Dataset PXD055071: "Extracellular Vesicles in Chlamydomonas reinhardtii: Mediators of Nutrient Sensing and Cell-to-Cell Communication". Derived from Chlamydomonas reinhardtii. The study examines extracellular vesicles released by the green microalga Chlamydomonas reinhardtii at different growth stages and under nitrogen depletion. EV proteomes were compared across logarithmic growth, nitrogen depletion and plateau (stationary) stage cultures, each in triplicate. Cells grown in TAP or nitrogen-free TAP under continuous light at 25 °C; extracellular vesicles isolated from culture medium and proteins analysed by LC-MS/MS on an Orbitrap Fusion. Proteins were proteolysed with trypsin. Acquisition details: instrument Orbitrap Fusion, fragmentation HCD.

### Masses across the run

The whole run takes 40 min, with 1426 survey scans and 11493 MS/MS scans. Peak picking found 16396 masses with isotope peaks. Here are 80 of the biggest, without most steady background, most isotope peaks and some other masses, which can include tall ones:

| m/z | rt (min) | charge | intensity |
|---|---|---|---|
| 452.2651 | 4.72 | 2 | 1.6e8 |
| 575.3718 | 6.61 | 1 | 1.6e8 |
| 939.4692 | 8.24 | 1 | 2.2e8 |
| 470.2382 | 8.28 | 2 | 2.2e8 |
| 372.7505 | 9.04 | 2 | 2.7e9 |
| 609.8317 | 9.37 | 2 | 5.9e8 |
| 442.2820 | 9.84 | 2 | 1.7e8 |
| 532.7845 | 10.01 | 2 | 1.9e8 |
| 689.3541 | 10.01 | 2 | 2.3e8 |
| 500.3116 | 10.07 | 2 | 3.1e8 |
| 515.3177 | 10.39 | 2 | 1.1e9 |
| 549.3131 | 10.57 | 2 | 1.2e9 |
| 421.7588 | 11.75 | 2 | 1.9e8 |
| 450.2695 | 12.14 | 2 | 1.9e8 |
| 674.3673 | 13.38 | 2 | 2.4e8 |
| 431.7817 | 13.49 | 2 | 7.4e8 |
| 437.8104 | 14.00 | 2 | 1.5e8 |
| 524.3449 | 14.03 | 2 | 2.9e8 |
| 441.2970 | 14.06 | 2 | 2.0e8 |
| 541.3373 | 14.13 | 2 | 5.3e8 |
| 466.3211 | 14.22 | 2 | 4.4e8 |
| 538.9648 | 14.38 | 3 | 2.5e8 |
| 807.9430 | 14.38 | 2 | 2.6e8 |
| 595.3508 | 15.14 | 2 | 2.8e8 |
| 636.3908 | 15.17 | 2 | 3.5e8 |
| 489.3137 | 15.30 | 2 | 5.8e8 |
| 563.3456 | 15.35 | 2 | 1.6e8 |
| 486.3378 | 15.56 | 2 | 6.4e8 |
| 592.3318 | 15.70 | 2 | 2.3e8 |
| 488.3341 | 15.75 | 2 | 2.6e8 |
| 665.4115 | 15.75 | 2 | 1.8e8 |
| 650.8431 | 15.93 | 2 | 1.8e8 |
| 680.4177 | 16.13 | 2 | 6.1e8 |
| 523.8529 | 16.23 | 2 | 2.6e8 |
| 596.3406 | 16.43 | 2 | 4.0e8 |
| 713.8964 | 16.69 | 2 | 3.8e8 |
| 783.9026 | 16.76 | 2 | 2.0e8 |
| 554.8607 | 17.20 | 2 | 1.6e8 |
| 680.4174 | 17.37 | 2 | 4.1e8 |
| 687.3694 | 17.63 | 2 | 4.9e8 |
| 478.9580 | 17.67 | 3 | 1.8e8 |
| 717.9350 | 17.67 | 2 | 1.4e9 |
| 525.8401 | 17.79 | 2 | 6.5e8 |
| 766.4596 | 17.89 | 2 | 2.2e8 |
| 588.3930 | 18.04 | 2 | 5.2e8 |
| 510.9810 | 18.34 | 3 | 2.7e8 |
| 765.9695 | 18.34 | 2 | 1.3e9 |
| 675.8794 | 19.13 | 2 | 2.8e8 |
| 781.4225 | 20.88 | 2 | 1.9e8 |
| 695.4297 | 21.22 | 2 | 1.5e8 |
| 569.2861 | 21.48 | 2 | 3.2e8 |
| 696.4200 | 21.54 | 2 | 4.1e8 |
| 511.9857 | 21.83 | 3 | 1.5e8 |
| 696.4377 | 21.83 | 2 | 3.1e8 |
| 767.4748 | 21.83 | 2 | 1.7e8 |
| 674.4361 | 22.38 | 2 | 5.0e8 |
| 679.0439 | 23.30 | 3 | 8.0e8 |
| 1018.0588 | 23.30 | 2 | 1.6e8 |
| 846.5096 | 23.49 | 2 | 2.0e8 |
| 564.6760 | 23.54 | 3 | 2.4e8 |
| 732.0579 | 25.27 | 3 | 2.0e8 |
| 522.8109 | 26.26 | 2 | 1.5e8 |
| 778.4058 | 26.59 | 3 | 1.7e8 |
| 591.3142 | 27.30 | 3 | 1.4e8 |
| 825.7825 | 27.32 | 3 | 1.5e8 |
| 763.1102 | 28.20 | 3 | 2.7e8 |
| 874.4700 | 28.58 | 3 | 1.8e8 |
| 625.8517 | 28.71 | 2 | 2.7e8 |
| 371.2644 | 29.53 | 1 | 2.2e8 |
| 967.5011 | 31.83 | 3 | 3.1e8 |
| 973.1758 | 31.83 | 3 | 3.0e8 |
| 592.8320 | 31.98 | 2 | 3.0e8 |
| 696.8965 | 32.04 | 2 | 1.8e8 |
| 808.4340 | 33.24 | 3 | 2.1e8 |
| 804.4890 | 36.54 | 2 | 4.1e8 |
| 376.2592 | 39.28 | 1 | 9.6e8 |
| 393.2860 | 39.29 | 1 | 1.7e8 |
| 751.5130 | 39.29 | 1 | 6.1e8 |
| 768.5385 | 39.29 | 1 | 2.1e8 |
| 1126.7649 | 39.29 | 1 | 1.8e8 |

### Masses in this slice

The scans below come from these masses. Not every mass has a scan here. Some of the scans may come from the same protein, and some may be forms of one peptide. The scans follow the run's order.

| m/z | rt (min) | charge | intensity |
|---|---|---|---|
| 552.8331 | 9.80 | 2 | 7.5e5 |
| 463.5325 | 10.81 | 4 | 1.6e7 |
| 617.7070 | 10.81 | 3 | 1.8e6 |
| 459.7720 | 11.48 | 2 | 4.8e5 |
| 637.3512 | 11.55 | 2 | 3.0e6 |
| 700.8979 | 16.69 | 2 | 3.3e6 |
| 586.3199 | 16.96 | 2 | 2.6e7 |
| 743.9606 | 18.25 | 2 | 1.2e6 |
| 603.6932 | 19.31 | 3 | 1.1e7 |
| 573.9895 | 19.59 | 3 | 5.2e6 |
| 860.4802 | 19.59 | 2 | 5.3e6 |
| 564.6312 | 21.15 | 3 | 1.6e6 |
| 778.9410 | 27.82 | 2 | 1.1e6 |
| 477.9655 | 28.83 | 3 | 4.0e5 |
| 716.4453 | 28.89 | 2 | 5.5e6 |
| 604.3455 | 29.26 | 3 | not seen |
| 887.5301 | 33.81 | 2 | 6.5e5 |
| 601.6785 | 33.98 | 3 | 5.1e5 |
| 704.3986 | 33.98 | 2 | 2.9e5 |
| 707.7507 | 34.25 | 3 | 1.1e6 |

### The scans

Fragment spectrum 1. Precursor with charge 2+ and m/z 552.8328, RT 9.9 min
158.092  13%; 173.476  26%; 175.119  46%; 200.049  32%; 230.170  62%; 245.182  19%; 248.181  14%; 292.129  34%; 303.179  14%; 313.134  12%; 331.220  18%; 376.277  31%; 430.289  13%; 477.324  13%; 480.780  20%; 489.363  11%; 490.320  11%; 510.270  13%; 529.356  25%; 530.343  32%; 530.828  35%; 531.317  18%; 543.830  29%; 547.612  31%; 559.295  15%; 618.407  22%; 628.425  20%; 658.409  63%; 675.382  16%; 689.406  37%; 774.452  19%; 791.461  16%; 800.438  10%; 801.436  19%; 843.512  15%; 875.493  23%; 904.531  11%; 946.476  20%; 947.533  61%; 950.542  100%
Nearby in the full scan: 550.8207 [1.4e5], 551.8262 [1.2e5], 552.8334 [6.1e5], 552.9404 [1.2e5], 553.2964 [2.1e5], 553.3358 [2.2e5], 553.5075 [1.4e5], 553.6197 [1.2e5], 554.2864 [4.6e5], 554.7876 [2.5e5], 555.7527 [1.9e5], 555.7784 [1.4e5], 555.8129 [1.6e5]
Peak assignments:
175.119,y_1 +R
675.382,y_7
774.452,y_8 +V
331.220,b_1 +(tmt)-T
430.289,b_2 +V
529.356,b_3 +V
628.425,b_4 +V
843.512,b_7 +TGG
158.092,y_1-NH3
543.830,precursor-H2O++
230.170,whole tag
Ranking:
1. (tmt)-TVVVTGGSR: 0.99

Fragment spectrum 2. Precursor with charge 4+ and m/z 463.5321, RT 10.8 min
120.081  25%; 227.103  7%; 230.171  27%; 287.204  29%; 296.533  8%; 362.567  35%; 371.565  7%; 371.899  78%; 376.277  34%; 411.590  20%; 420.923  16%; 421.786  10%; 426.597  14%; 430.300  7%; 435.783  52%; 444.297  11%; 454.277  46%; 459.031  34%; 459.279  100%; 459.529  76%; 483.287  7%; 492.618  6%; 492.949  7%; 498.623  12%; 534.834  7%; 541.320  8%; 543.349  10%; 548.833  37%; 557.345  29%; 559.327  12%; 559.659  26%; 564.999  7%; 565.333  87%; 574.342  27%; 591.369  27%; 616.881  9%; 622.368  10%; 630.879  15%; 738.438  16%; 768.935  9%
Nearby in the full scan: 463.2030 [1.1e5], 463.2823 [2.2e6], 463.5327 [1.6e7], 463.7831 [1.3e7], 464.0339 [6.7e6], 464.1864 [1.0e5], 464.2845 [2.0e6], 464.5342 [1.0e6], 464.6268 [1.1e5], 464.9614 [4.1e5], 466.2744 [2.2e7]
Peak assignments:
376.277,y_1 +K(tmt)
591.369,y_3 +QS
738.438,y_4 +F
444.297,b_4++
296.533,b_4+++
557.345,b_6++ +PE
371.899,b_6+++
630.879,b_7++ +F
420.923,b_7+++
492.618,b_9+++ +QS
574.342,y_3-NH3
435.783,b_4-NH3++
548.833,b_6-NH3++
622.368,b_7-NH3++
459.031,precursor-H2O++++
459.279,precursor-NH3++++
227.103,int(PE)
120.081,imm F
230.171,whole tag
459.529,precursor-NH3++++ isotope
492.949,b_9+++ isotope
Ranking:
1. (tmt)-RGSK(tmt)PEFQSK(tmt): 0.90

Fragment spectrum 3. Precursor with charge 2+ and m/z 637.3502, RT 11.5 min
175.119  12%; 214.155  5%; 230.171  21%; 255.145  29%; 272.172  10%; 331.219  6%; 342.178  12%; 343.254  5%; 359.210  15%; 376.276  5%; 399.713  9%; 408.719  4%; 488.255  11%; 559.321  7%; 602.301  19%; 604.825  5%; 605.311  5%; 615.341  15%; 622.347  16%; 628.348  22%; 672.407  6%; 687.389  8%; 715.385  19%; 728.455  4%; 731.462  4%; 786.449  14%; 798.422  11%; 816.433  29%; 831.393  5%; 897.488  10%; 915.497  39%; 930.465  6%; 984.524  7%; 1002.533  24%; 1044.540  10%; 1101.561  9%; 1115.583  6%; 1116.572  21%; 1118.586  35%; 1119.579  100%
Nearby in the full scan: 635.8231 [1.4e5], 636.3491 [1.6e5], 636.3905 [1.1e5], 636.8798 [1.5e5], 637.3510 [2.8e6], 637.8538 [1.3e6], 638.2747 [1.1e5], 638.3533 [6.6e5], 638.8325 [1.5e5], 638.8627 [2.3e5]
Peak assignments:
175.119,y_1 +R
272.172,y_2 +P
559.321,y_5 +TVS
672.407,y_6 +I
786.449,y_7 +N
359.210,b_1 +(tmt)-E
488.255,b_2 +E
602.301,b_3 +N
715.385,b_4 +I
816.433,b_5 +T
915.497,b_6 +V
1002.533,b_7 +S
255.145,y_2-NH3
342.178,y_3-NH3
798.422,b_5-H2O
897.488,b_6-H2O
984.524,b_7-H2O
331.219,a_1
687.389,a_4
628.348,precursor-H2O++
230.171,whole tag
Ranking:
1. (tmt)-EENITVSPR: 0.99

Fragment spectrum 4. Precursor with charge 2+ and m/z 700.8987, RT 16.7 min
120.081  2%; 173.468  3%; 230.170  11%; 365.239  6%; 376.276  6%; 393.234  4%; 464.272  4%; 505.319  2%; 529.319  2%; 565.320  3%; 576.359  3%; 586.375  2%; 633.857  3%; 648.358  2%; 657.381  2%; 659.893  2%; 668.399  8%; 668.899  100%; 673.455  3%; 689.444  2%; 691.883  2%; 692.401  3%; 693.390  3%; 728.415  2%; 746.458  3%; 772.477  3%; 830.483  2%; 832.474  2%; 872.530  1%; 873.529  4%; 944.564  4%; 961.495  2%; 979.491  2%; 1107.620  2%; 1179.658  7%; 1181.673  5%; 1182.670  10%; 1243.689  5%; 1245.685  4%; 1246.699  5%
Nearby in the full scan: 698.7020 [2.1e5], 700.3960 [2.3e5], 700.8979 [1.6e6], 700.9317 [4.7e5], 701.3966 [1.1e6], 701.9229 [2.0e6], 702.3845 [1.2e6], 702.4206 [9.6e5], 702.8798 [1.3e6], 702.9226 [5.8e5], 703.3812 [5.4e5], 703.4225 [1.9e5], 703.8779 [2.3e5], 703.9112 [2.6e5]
Peak assignments:
376.276,y_1 +K(tmt)
505.319,y_2 +E
576.359,y_3 +A
689.444,y_4 +L
393.234,b_1 +(tmt)-Y
464.272,b_2 +A
565.320,b_3 +T
772.477,y_5-CH4SO
873.529,y_6-CH4SO
944.564,y_7-CH4SO
648.358,b_4-CH4SO
832.474,b_6-CH4SO
365.239,a_1
668.899,precursor-CH4SO++
230.170,whole tag
Ranking:
1. (tmt)-YATM(ox)LAEK(tmt): 0.90

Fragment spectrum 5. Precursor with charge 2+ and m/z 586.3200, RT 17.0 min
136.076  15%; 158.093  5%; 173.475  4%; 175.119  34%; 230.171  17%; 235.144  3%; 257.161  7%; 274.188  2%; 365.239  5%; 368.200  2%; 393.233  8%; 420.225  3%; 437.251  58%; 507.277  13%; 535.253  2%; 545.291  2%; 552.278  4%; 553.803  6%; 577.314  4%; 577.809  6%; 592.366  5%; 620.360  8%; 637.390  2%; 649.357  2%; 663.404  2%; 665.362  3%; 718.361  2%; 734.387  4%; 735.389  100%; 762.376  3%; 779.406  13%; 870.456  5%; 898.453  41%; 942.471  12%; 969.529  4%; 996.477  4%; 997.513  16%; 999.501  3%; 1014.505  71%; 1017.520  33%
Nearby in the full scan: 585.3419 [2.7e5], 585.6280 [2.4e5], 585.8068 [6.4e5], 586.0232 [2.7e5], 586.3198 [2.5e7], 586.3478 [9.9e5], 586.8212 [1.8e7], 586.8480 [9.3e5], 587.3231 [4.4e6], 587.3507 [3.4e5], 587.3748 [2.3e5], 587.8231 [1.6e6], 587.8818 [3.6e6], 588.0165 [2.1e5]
Peak assignments:
175.119,y_1 +R
274.188,y_2 +V
437.251,y_3 +Y
552.278,y_4 +D
665.362,y_5 +I
779.406,y_6 +N
393.233,b_1 +(tmt)-Y
507.277,b_2 +N
620.360,b_3 +I
735.389,b_4 +D
898.453,b_5 +Y
997.513,b_6 +V
158.093,y_1-NH3
257.161,y_2-NH3
420.225,y_3-NH3
535.253,y_4-NH3
762.376,y_6-NH3
718.361,b_4-NH3
365.239,a_1
592.366,a_3
870.456,a_5
969.529,a_6
577.314,precursor-H2O++
577.809,precursor-NH3++
136.076,imm Y
230.171,whole tag
Ranking:
1. (tmt)-YNIDYVR: 0.99

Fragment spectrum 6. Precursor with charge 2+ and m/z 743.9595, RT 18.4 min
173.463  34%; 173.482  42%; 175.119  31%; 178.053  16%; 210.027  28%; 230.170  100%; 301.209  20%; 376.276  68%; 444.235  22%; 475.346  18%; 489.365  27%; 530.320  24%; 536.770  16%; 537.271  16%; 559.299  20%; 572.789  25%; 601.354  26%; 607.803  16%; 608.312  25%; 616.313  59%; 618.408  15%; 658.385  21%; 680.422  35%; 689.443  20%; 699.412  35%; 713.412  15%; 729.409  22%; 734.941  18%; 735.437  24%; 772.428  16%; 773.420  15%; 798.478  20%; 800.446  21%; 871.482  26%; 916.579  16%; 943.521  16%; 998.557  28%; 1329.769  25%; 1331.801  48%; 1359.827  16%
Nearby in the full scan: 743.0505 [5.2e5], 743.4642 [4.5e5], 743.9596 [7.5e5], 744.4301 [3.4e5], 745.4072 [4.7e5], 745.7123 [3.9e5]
Peak assignments:
376.276,y_1 +K(tmt)
489.365,y_2 +L
618.408,y_3 +E
689.443,y_4 +A
916.579,y_6 +QV
301.209,b_1 +(tmt)-A
699.412,b_5
798.478,b_6 +V
998.557,b_8 +AE
734.941,precursor-H2O++
735.437,precursor-NH3++
Ranking:
1. (tmt)-AAAQQVAELK(tmt): 0.80
2. anything else: 0.20

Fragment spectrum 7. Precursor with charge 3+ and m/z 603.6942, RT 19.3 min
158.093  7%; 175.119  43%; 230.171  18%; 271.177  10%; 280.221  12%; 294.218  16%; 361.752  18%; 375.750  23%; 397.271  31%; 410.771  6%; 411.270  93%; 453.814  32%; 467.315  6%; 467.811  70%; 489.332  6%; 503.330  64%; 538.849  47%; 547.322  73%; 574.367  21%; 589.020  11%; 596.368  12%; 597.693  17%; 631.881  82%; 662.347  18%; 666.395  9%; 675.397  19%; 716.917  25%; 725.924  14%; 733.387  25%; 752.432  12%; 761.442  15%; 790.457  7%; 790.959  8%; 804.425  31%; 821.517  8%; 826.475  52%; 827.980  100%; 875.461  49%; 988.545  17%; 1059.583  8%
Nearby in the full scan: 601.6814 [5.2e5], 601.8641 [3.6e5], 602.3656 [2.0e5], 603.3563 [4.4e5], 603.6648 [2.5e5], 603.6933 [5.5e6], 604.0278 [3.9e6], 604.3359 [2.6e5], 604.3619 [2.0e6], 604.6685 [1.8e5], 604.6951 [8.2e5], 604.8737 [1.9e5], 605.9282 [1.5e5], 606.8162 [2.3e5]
Peak assignments:
175.119,y_1 +R
547.322,y_5
662.347,y_6 +D
733.387,y_7 +A
804.425,y_8 +A
875.461,y_9 +A
988.545,y_10 +I
1059.583,y_11 +A
294.218,b_1++ +(tmt)-K(tmt)
375.750,b_2++ +Y
411.270,b_3++ +A
467.811,b_4++ +I
503.330,b_5++ +A
538.849,b_6++ +A
574.367,b_7++ +A
631.881,b_8++ +D
675.397,b_9++ +S
725.924,b_10++ +T
761.442,b_11++ +A
158.093,y_1-NH3
271.177,y_2-NH3
666.395,b_9-H2O++
716.917,b_10-H2O++
752.432,b_11-H2O++
597.693,precursor-H2O+++
230.171,whole tag
Ranking:
1. (tmt)-K(tmt)YAIAAADSTALR: 0.99

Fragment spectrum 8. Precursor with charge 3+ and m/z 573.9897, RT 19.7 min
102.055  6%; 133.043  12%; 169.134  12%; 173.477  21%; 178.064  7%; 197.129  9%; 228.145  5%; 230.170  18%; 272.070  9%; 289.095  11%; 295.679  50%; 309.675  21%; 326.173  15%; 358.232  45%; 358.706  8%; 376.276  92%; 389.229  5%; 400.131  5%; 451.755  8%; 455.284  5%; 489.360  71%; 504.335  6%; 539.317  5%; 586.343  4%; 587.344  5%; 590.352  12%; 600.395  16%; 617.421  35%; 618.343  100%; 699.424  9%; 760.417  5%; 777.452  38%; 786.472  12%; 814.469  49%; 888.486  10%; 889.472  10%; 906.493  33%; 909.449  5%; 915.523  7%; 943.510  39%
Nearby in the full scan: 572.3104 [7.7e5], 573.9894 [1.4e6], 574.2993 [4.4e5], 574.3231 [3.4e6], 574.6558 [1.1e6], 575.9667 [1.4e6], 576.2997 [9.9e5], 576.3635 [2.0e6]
Peak assignments:
376.276,y_1 +K(tmt)
489.360,y_2 +L
617.421,y_3 +Q
777.452,y_4 +C(cam)
389.229,y_4++
906.493,y_5 +E
358.232,b_1 +(tmt)-Q
455.284,b_2 +P
618.343,b_3 +Y
814.469,b_5 +PV
943.510,b_6 +E
600.395,y_3-NH3
760.417,y_4-NH3
888.486,y_5-H2O
889.472,y_5-NH3
590.352,a_3
786.472,a_5
169.134,int(PV-CO)
197.129,int(PV)
289.095,int(C(cam)Q)
326.173,int(PVE)
102.055,imm E
133.043,imm C(cam)
230.170,whole tag
Ranking:
1. (tmt)-QPYPVEC(cam)QLK(tmt): 0.99

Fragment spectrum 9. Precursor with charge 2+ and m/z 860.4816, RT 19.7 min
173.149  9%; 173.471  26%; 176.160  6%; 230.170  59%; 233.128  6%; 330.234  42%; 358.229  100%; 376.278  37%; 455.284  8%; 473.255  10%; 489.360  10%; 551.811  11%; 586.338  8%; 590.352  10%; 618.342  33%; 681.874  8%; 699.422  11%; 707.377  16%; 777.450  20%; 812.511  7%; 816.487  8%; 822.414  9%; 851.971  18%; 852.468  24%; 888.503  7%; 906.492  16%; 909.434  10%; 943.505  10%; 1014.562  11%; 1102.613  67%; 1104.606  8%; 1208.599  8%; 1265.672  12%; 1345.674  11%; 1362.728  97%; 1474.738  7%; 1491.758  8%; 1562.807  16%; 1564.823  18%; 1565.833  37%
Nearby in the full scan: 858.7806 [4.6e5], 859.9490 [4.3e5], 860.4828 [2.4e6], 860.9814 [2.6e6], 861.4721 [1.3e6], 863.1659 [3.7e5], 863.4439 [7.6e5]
The same neutral mass as scan 8, at another charge and at about the same time. The peaks in common include scan 8's b_1, b_2, b_3, b_6, y_1, y_2, y_4 and y_5.
Peak assignments:
376.278,y_1 +K(tmt)
489.360,y_2 +L
777.450,y_4 +C(cam)Q
906.492,y_5 +E
1102.613,y_7 +PV
551.811,y_7++
1265.672,y_8 +Y
1362.728,y_9 +P
681.874,y_9++
358.229,b_1 +(tmt)-Q
455.284,b_2 +P
618.342,b_3 +Y
943.505,b_6 +PVE
330.234,a_1
590.352,a_3
851.971,precursor-NH3++
230.170,whole tag
852.468,precursor-NH3++ isotope
Ranking:
1. (tmt)-QPYPVEC(cam)QLK(tmt): 0.99

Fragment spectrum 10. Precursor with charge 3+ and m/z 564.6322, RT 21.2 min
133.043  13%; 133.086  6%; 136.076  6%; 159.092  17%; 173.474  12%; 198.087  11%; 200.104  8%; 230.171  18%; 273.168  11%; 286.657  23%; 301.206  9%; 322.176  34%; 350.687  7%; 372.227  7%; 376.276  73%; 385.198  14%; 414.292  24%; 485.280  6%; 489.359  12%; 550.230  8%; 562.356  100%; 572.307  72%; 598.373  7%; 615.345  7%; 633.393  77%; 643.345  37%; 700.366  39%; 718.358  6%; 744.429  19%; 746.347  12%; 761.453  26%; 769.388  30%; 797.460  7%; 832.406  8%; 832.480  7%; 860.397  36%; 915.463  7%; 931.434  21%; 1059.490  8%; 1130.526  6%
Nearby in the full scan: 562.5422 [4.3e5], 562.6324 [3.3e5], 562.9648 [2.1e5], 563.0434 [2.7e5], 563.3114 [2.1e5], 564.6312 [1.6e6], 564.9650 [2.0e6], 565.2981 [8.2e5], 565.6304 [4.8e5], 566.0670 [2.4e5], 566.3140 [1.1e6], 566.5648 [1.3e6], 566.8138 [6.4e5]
Peak assignments: -
Ranking: unidentified

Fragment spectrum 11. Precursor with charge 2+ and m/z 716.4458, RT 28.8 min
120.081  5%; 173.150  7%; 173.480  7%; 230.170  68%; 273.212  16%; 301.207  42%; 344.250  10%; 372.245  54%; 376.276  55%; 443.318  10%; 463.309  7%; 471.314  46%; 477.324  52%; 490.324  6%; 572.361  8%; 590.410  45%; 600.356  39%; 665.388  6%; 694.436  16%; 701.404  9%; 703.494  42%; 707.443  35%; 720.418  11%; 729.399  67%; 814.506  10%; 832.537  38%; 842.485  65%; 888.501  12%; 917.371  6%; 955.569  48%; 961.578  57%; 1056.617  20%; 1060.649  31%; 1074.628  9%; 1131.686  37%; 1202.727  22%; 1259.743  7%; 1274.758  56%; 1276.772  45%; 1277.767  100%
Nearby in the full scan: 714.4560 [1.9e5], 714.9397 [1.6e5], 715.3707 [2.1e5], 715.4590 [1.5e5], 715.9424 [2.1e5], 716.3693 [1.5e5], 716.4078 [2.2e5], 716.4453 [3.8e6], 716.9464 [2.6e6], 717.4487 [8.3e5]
Peak assignments:
376.276,y_1 +K(tmt)
477.324,y_2 +T
590.410,y_3 +L
703.494,y_4 +L
832.537,y_5 +E
961.578,y_6 +E
1060.649,y_7 +V
1131.686,y_8 +A
301.207,b_1 +(tmt)-A
372.245,b_2 +A
471.314,b_3 +V
600.356,b_4 +E
729.399,b_5 +E
842.485,b_6 +L
955.569,b_7 +L
1056.617,b_8 +T
273.212,a_1
344.250,a_2
443.318,a_3
572.361,a_4
701.404,a_5
707.443,precursor-H2O++
230.170,whole tag
Ranking:
1. (tmt)-AAVEELLTK(tmt): 0.99

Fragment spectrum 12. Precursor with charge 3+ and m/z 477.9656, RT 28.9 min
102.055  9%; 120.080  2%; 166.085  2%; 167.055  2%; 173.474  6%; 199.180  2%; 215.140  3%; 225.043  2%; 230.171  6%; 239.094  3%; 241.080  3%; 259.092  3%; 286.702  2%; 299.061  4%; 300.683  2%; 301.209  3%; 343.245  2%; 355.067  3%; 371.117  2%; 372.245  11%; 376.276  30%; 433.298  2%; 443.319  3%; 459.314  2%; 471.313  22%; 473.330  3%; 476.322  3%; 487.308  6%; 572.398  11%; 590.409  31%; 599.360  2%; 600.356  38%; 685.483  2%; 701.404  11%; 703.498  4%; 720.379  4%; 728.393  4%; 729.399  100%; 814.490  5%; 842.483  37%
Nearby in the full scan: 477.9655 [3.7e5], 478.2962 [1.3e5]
Same neutral mass as scan 11, in a different charge state and at about the same time. Recurring here: scan 11's b_2, b_3, b_4, b_5, b_6, y_1, y_3 and y_4.
Peak assignments:
376.276,y_1 +K(tmt)
590.409,y_3 +LT
703.498,y_4 +L
301.209,b_1 +(tmt)-A
372.245,b_2 +A
471.313,b_3 +V
600.356,b_4 +E
729.399,b_5 +E
842.483,b_6 +L
459.314,y_2-H2O
572.398,y_3-H2O
286.702,y_3-H2O++
685.483,y_4-H2O
343.245,y_4-H2O++
443.319,a_3
701.404,a_5
814.490,a_6
215.140,int(LT)
259.092,int(EE)
102.055,imm E
230.171,whole tag
Ranking:
1. (tmt)-AAVEELLTK(tmt): 0.99

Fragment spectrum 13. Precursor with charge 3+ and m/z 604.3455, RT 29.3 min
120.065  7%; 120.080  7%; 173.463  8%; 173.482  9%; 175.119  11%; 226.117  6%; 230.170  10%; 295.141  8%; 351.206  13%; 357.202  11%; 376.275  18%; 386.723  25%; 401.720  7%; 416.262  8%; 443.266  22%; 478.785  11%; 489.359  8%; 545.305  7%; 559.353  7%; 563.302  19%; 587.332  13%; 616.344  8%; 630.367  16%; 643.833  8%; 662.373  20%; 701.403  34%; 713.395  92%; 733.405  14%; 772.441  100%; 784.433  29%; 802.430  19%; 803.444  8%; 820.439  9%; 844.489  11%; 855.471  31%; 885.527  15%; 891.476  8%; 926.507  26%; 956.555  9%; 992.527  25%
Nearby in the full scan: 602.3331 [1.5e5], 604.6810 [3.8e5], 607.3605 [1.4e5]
Peak assignments:
175.119,y_1 +R
416.262,y_4 +VAA
545.305,y_5 +E
616.344,y_6 +A
713.395,y_7 +P
357.202,y_7++
784.433,y_8 +A
855.471,y_9 +A
926.507,y_10 +A
630.367,b_4
701.403,b_5 +A
772.441,b_6 +A
885.527,b_7 +L
956.555,b_8 +A
230.170,whole tag
Ranking:
1. (tmt)-GTLEAALAAAPAEVAAR: 0.99

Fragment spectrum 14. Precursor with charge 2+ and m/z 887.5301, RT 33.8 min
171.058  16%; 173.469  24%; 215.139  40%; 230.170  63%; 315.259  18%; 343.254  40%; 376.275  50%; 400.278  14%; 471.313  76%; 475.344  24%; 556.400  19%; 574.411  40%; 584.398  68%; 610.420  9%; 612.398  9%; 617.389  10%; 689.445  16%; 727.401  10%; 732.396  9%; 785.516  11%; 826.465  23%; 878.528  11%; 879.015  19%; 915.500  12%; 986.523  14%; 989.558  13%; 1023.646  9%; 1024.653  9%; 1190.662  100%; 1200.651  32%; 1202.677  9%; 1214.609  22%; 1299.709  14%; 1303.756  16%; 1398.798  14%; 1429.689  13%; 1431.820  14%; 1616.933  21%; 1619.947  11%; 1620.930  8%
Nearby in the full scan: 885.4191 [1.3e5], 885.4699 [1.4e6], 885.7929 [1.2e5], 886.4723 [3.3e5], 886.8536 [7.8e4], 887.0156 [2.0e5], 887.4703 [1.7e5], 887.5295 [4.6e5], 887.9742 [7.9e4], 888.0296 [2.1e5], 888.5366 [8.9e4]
Peak assignments:
376.275,y_1 +K(tmt)
475.344,y_2 +V
574.411,y_3 +V
689.445,y_4 +D
1190.662,y_8
1303.756,y_9 +L
1431.820,y_10 +Q
343.254,b_1 +(tmt)-I
471.313,b_2 +Q
584.398,b_3 +L
1200.651,b_8
1299.709,b_9 +V
1398.798,b_10 +V
989.558,y_6-NH3
315.259,a_1
556.400,a_3
878.528,precursor-H2O++
879.015,precursor-NH3++
230.170,whole tag
Ranking:
1. (tmt)-IQLPSW(diox)VDVVK(tmt): 0.85
2. anything else: 0.15

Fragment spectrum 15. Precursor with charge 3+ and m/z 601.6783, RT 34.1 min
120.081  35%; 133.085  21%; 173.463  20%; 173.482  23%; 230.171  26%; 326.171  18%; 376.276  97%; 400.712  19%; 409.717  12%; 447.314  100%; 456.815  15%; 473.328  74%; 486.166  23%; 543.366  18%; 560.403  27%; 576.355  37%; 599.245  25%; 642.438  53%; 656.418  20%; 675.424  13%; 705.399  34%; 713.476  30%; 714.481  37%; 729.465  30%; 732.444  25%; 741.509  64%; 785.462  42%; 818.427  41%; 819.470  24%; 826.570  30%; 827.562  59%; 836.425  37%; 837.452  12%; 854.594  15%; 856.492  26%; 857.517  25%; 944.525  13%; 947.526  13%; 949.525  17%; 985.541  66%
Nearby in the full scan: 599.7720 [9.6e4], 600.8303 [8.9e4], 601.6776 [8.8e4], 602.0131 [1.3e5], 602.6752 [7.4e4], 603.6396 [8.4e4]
Peak assignments:
376.276,y_1 +K(tmt)
447.314,y_2 +A
576.355,y_3 +E
705.399,y_4 +E
947.526,y_6 +EL
656.418,b_4
785.462,b_5 +E
856.492,b_6 +A
985.541,b_7 +E
230.171,whole tag
Ranking:
1. (tmt)-IAELEAELEEAK(tmt): 0.98

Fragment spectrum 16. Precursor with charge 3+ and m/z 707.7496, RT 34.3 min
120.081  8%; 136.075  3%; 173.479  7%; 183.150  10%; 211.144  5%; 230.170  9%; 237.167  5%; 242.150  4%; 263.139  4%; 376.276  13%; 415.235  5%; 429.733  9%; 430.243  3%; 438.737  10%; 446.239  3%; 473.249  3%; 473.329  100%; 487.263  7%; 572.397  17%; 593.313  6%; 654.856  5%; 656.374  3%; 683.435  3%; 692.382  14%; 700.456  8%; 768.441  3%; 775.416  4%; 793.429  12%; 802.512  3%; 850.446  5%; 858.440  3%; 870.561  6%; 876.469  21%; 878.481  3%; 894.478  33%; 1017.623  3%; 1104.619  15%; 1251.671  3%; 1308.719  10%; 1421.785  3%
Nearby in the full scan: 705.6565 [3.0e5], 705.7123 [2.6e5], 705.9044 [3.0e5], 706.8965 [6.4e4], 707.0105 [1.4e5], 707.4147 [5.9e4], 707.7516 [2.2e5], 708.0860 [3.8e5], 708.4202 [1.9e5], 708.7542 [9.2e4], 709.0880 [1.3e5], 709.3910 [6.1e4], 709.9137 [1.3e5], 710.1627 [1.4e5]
Peak assignments:
376.276,y_1 +K(tmt)
473.329,y_2 +P
237.167,y_2++
572.397,y_3 +V
700.456,y_4 +Q
870.561,y_6 +GL
1017.623,y_7 +F
593.313,b_3 +(tmt)-AEY
692.382,b_4 +V
793.429,b_5 +T
894.478,b_6 +T
1104.619,b_8 +PI
1251.671,b_9 +F
1421.785,b_11 +GL
683.435,y_4-NH3
775.416,b_5-H2O
876.469,b_6-H2O
183.150,int(PI-CO)
211.144,int(PI)
242.150,int(LQ)
263.139,int(YV)
415.235,int(PIFG)
446.239,int(FGLQ)
656.374,int(PIFGLQ)
120.081,imm F
136.075,imm Y
230.170,whole tag
Ranking:
1. (tmt)-AEYVTTPIFGLQVPK(tmt): 0.99

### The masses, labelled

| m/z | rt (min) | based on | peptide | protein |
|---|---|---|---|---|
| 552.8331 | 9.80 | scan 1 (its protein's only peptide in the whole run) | (tmt)-TVVVTGGSR | chlorophyll(ide) b reductase (A0A2K3D3X1) (rests on one peptide) |
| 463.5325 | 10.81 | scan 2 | (tmt)-RGSK(tmt)PEFQSK(tmt) | Small ribosomal subunit protein eS19 (A8I403) |
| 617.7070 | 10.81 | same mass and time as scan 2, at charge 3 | (tmt)-RGSK(tmt)PEFQSK(tmt) | Small ribosomal subunit protein eS19 (A8I403) |
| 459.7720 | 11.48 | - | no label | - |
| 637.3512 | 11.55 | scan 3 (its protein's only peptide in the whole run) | (tmt)-EENITVSPR | PSAF (rests on one peptide) |
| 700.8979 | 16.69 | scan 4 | (tmt)-YATM(ox)LAEK(tmt) | phosphoenolpyruvate carboxykinase (ATP) (A8J0N7) |
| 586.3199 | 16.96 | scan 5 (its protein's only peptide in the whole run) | (tmt)-YNIDYVR | GH16 domain-containing protein (A0A2K3E3A1) (rests on one peptide) |
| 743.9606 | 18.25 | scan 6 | (tmt)-AAAQQVAELK(tmt) (uncertain) | C2 domain-containing protein (A0A2K3DM86), if the peptide is right |
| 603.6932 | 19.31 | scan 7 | (tmt)-K(tmt)YAIAAADSTALR | MSD3 |
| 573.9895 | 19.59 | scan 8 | (tmt)-QPYPVEC(cam)QLK(tmt) | MSD3 |
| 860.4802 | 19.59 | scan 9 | (tmt)-QPYPVEC(cam)QLK(tmt) | MSD3 |
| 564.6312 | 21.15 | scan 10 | no label | - |
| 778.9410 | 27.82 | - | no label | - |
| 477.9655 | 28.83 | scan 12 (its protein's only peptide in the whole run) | (tmt)-AAVEELLTK(tmt) | ABC transporter domain-containing protein (A0A2K3DIH7) (rests on one peptide) |
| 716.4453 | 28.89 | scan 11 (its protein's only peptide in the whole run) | (tmt)-AAVEELLTK(tmt) | ABC transporter domain-containing protein (A0A2K3DIH7) (rests on one peptide) |
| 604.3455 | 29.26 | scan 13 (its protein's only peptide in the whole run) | (tmt)-GTLEAALAAAPAEVAAR | Uncharacterized protein (A0A2K3E1X2) (rests on one peptide) |
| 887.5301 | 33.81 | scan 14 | (tmt)-IQLPSW(diox)VDVVK(tmt) | Small ribosomal subunit protein eS19 (A8I403) |
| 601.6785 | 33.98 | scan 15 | (tmt)-IAELEAELEEAK(tmt) | C2 domain-containing protein (A0A2K3DM86) |
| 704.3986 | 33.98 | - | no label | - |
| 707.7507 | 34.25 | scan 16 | (tmt)-AEYVTTPIFGLQVPK(tmt) | phosphoenolpyruvate carboxykinase (ATP) (A8J0N7) |

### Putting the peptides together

- Scans 2 and 14: 2 peptides of Small ribosomal subunit protein eS19 (CHLRE_02g106600v5, A8I403). These scans cover residues 31-41 and 89-98 of its 150 residues.
- Scans 4 and 16: 2 peptides of phosphoenolpyruvate carboxykinase (ATP) (CHLRE_02g141400v5, A8J0N7). These scans cover residues 464-471 and 517-531 of its 610 residues.
- Scans 7, 8 and 9: 2 peptides of superoxide dismutase (MSD3, A8J3M8). These scans cover residues 31-40 and 111-123 of its 287 residues.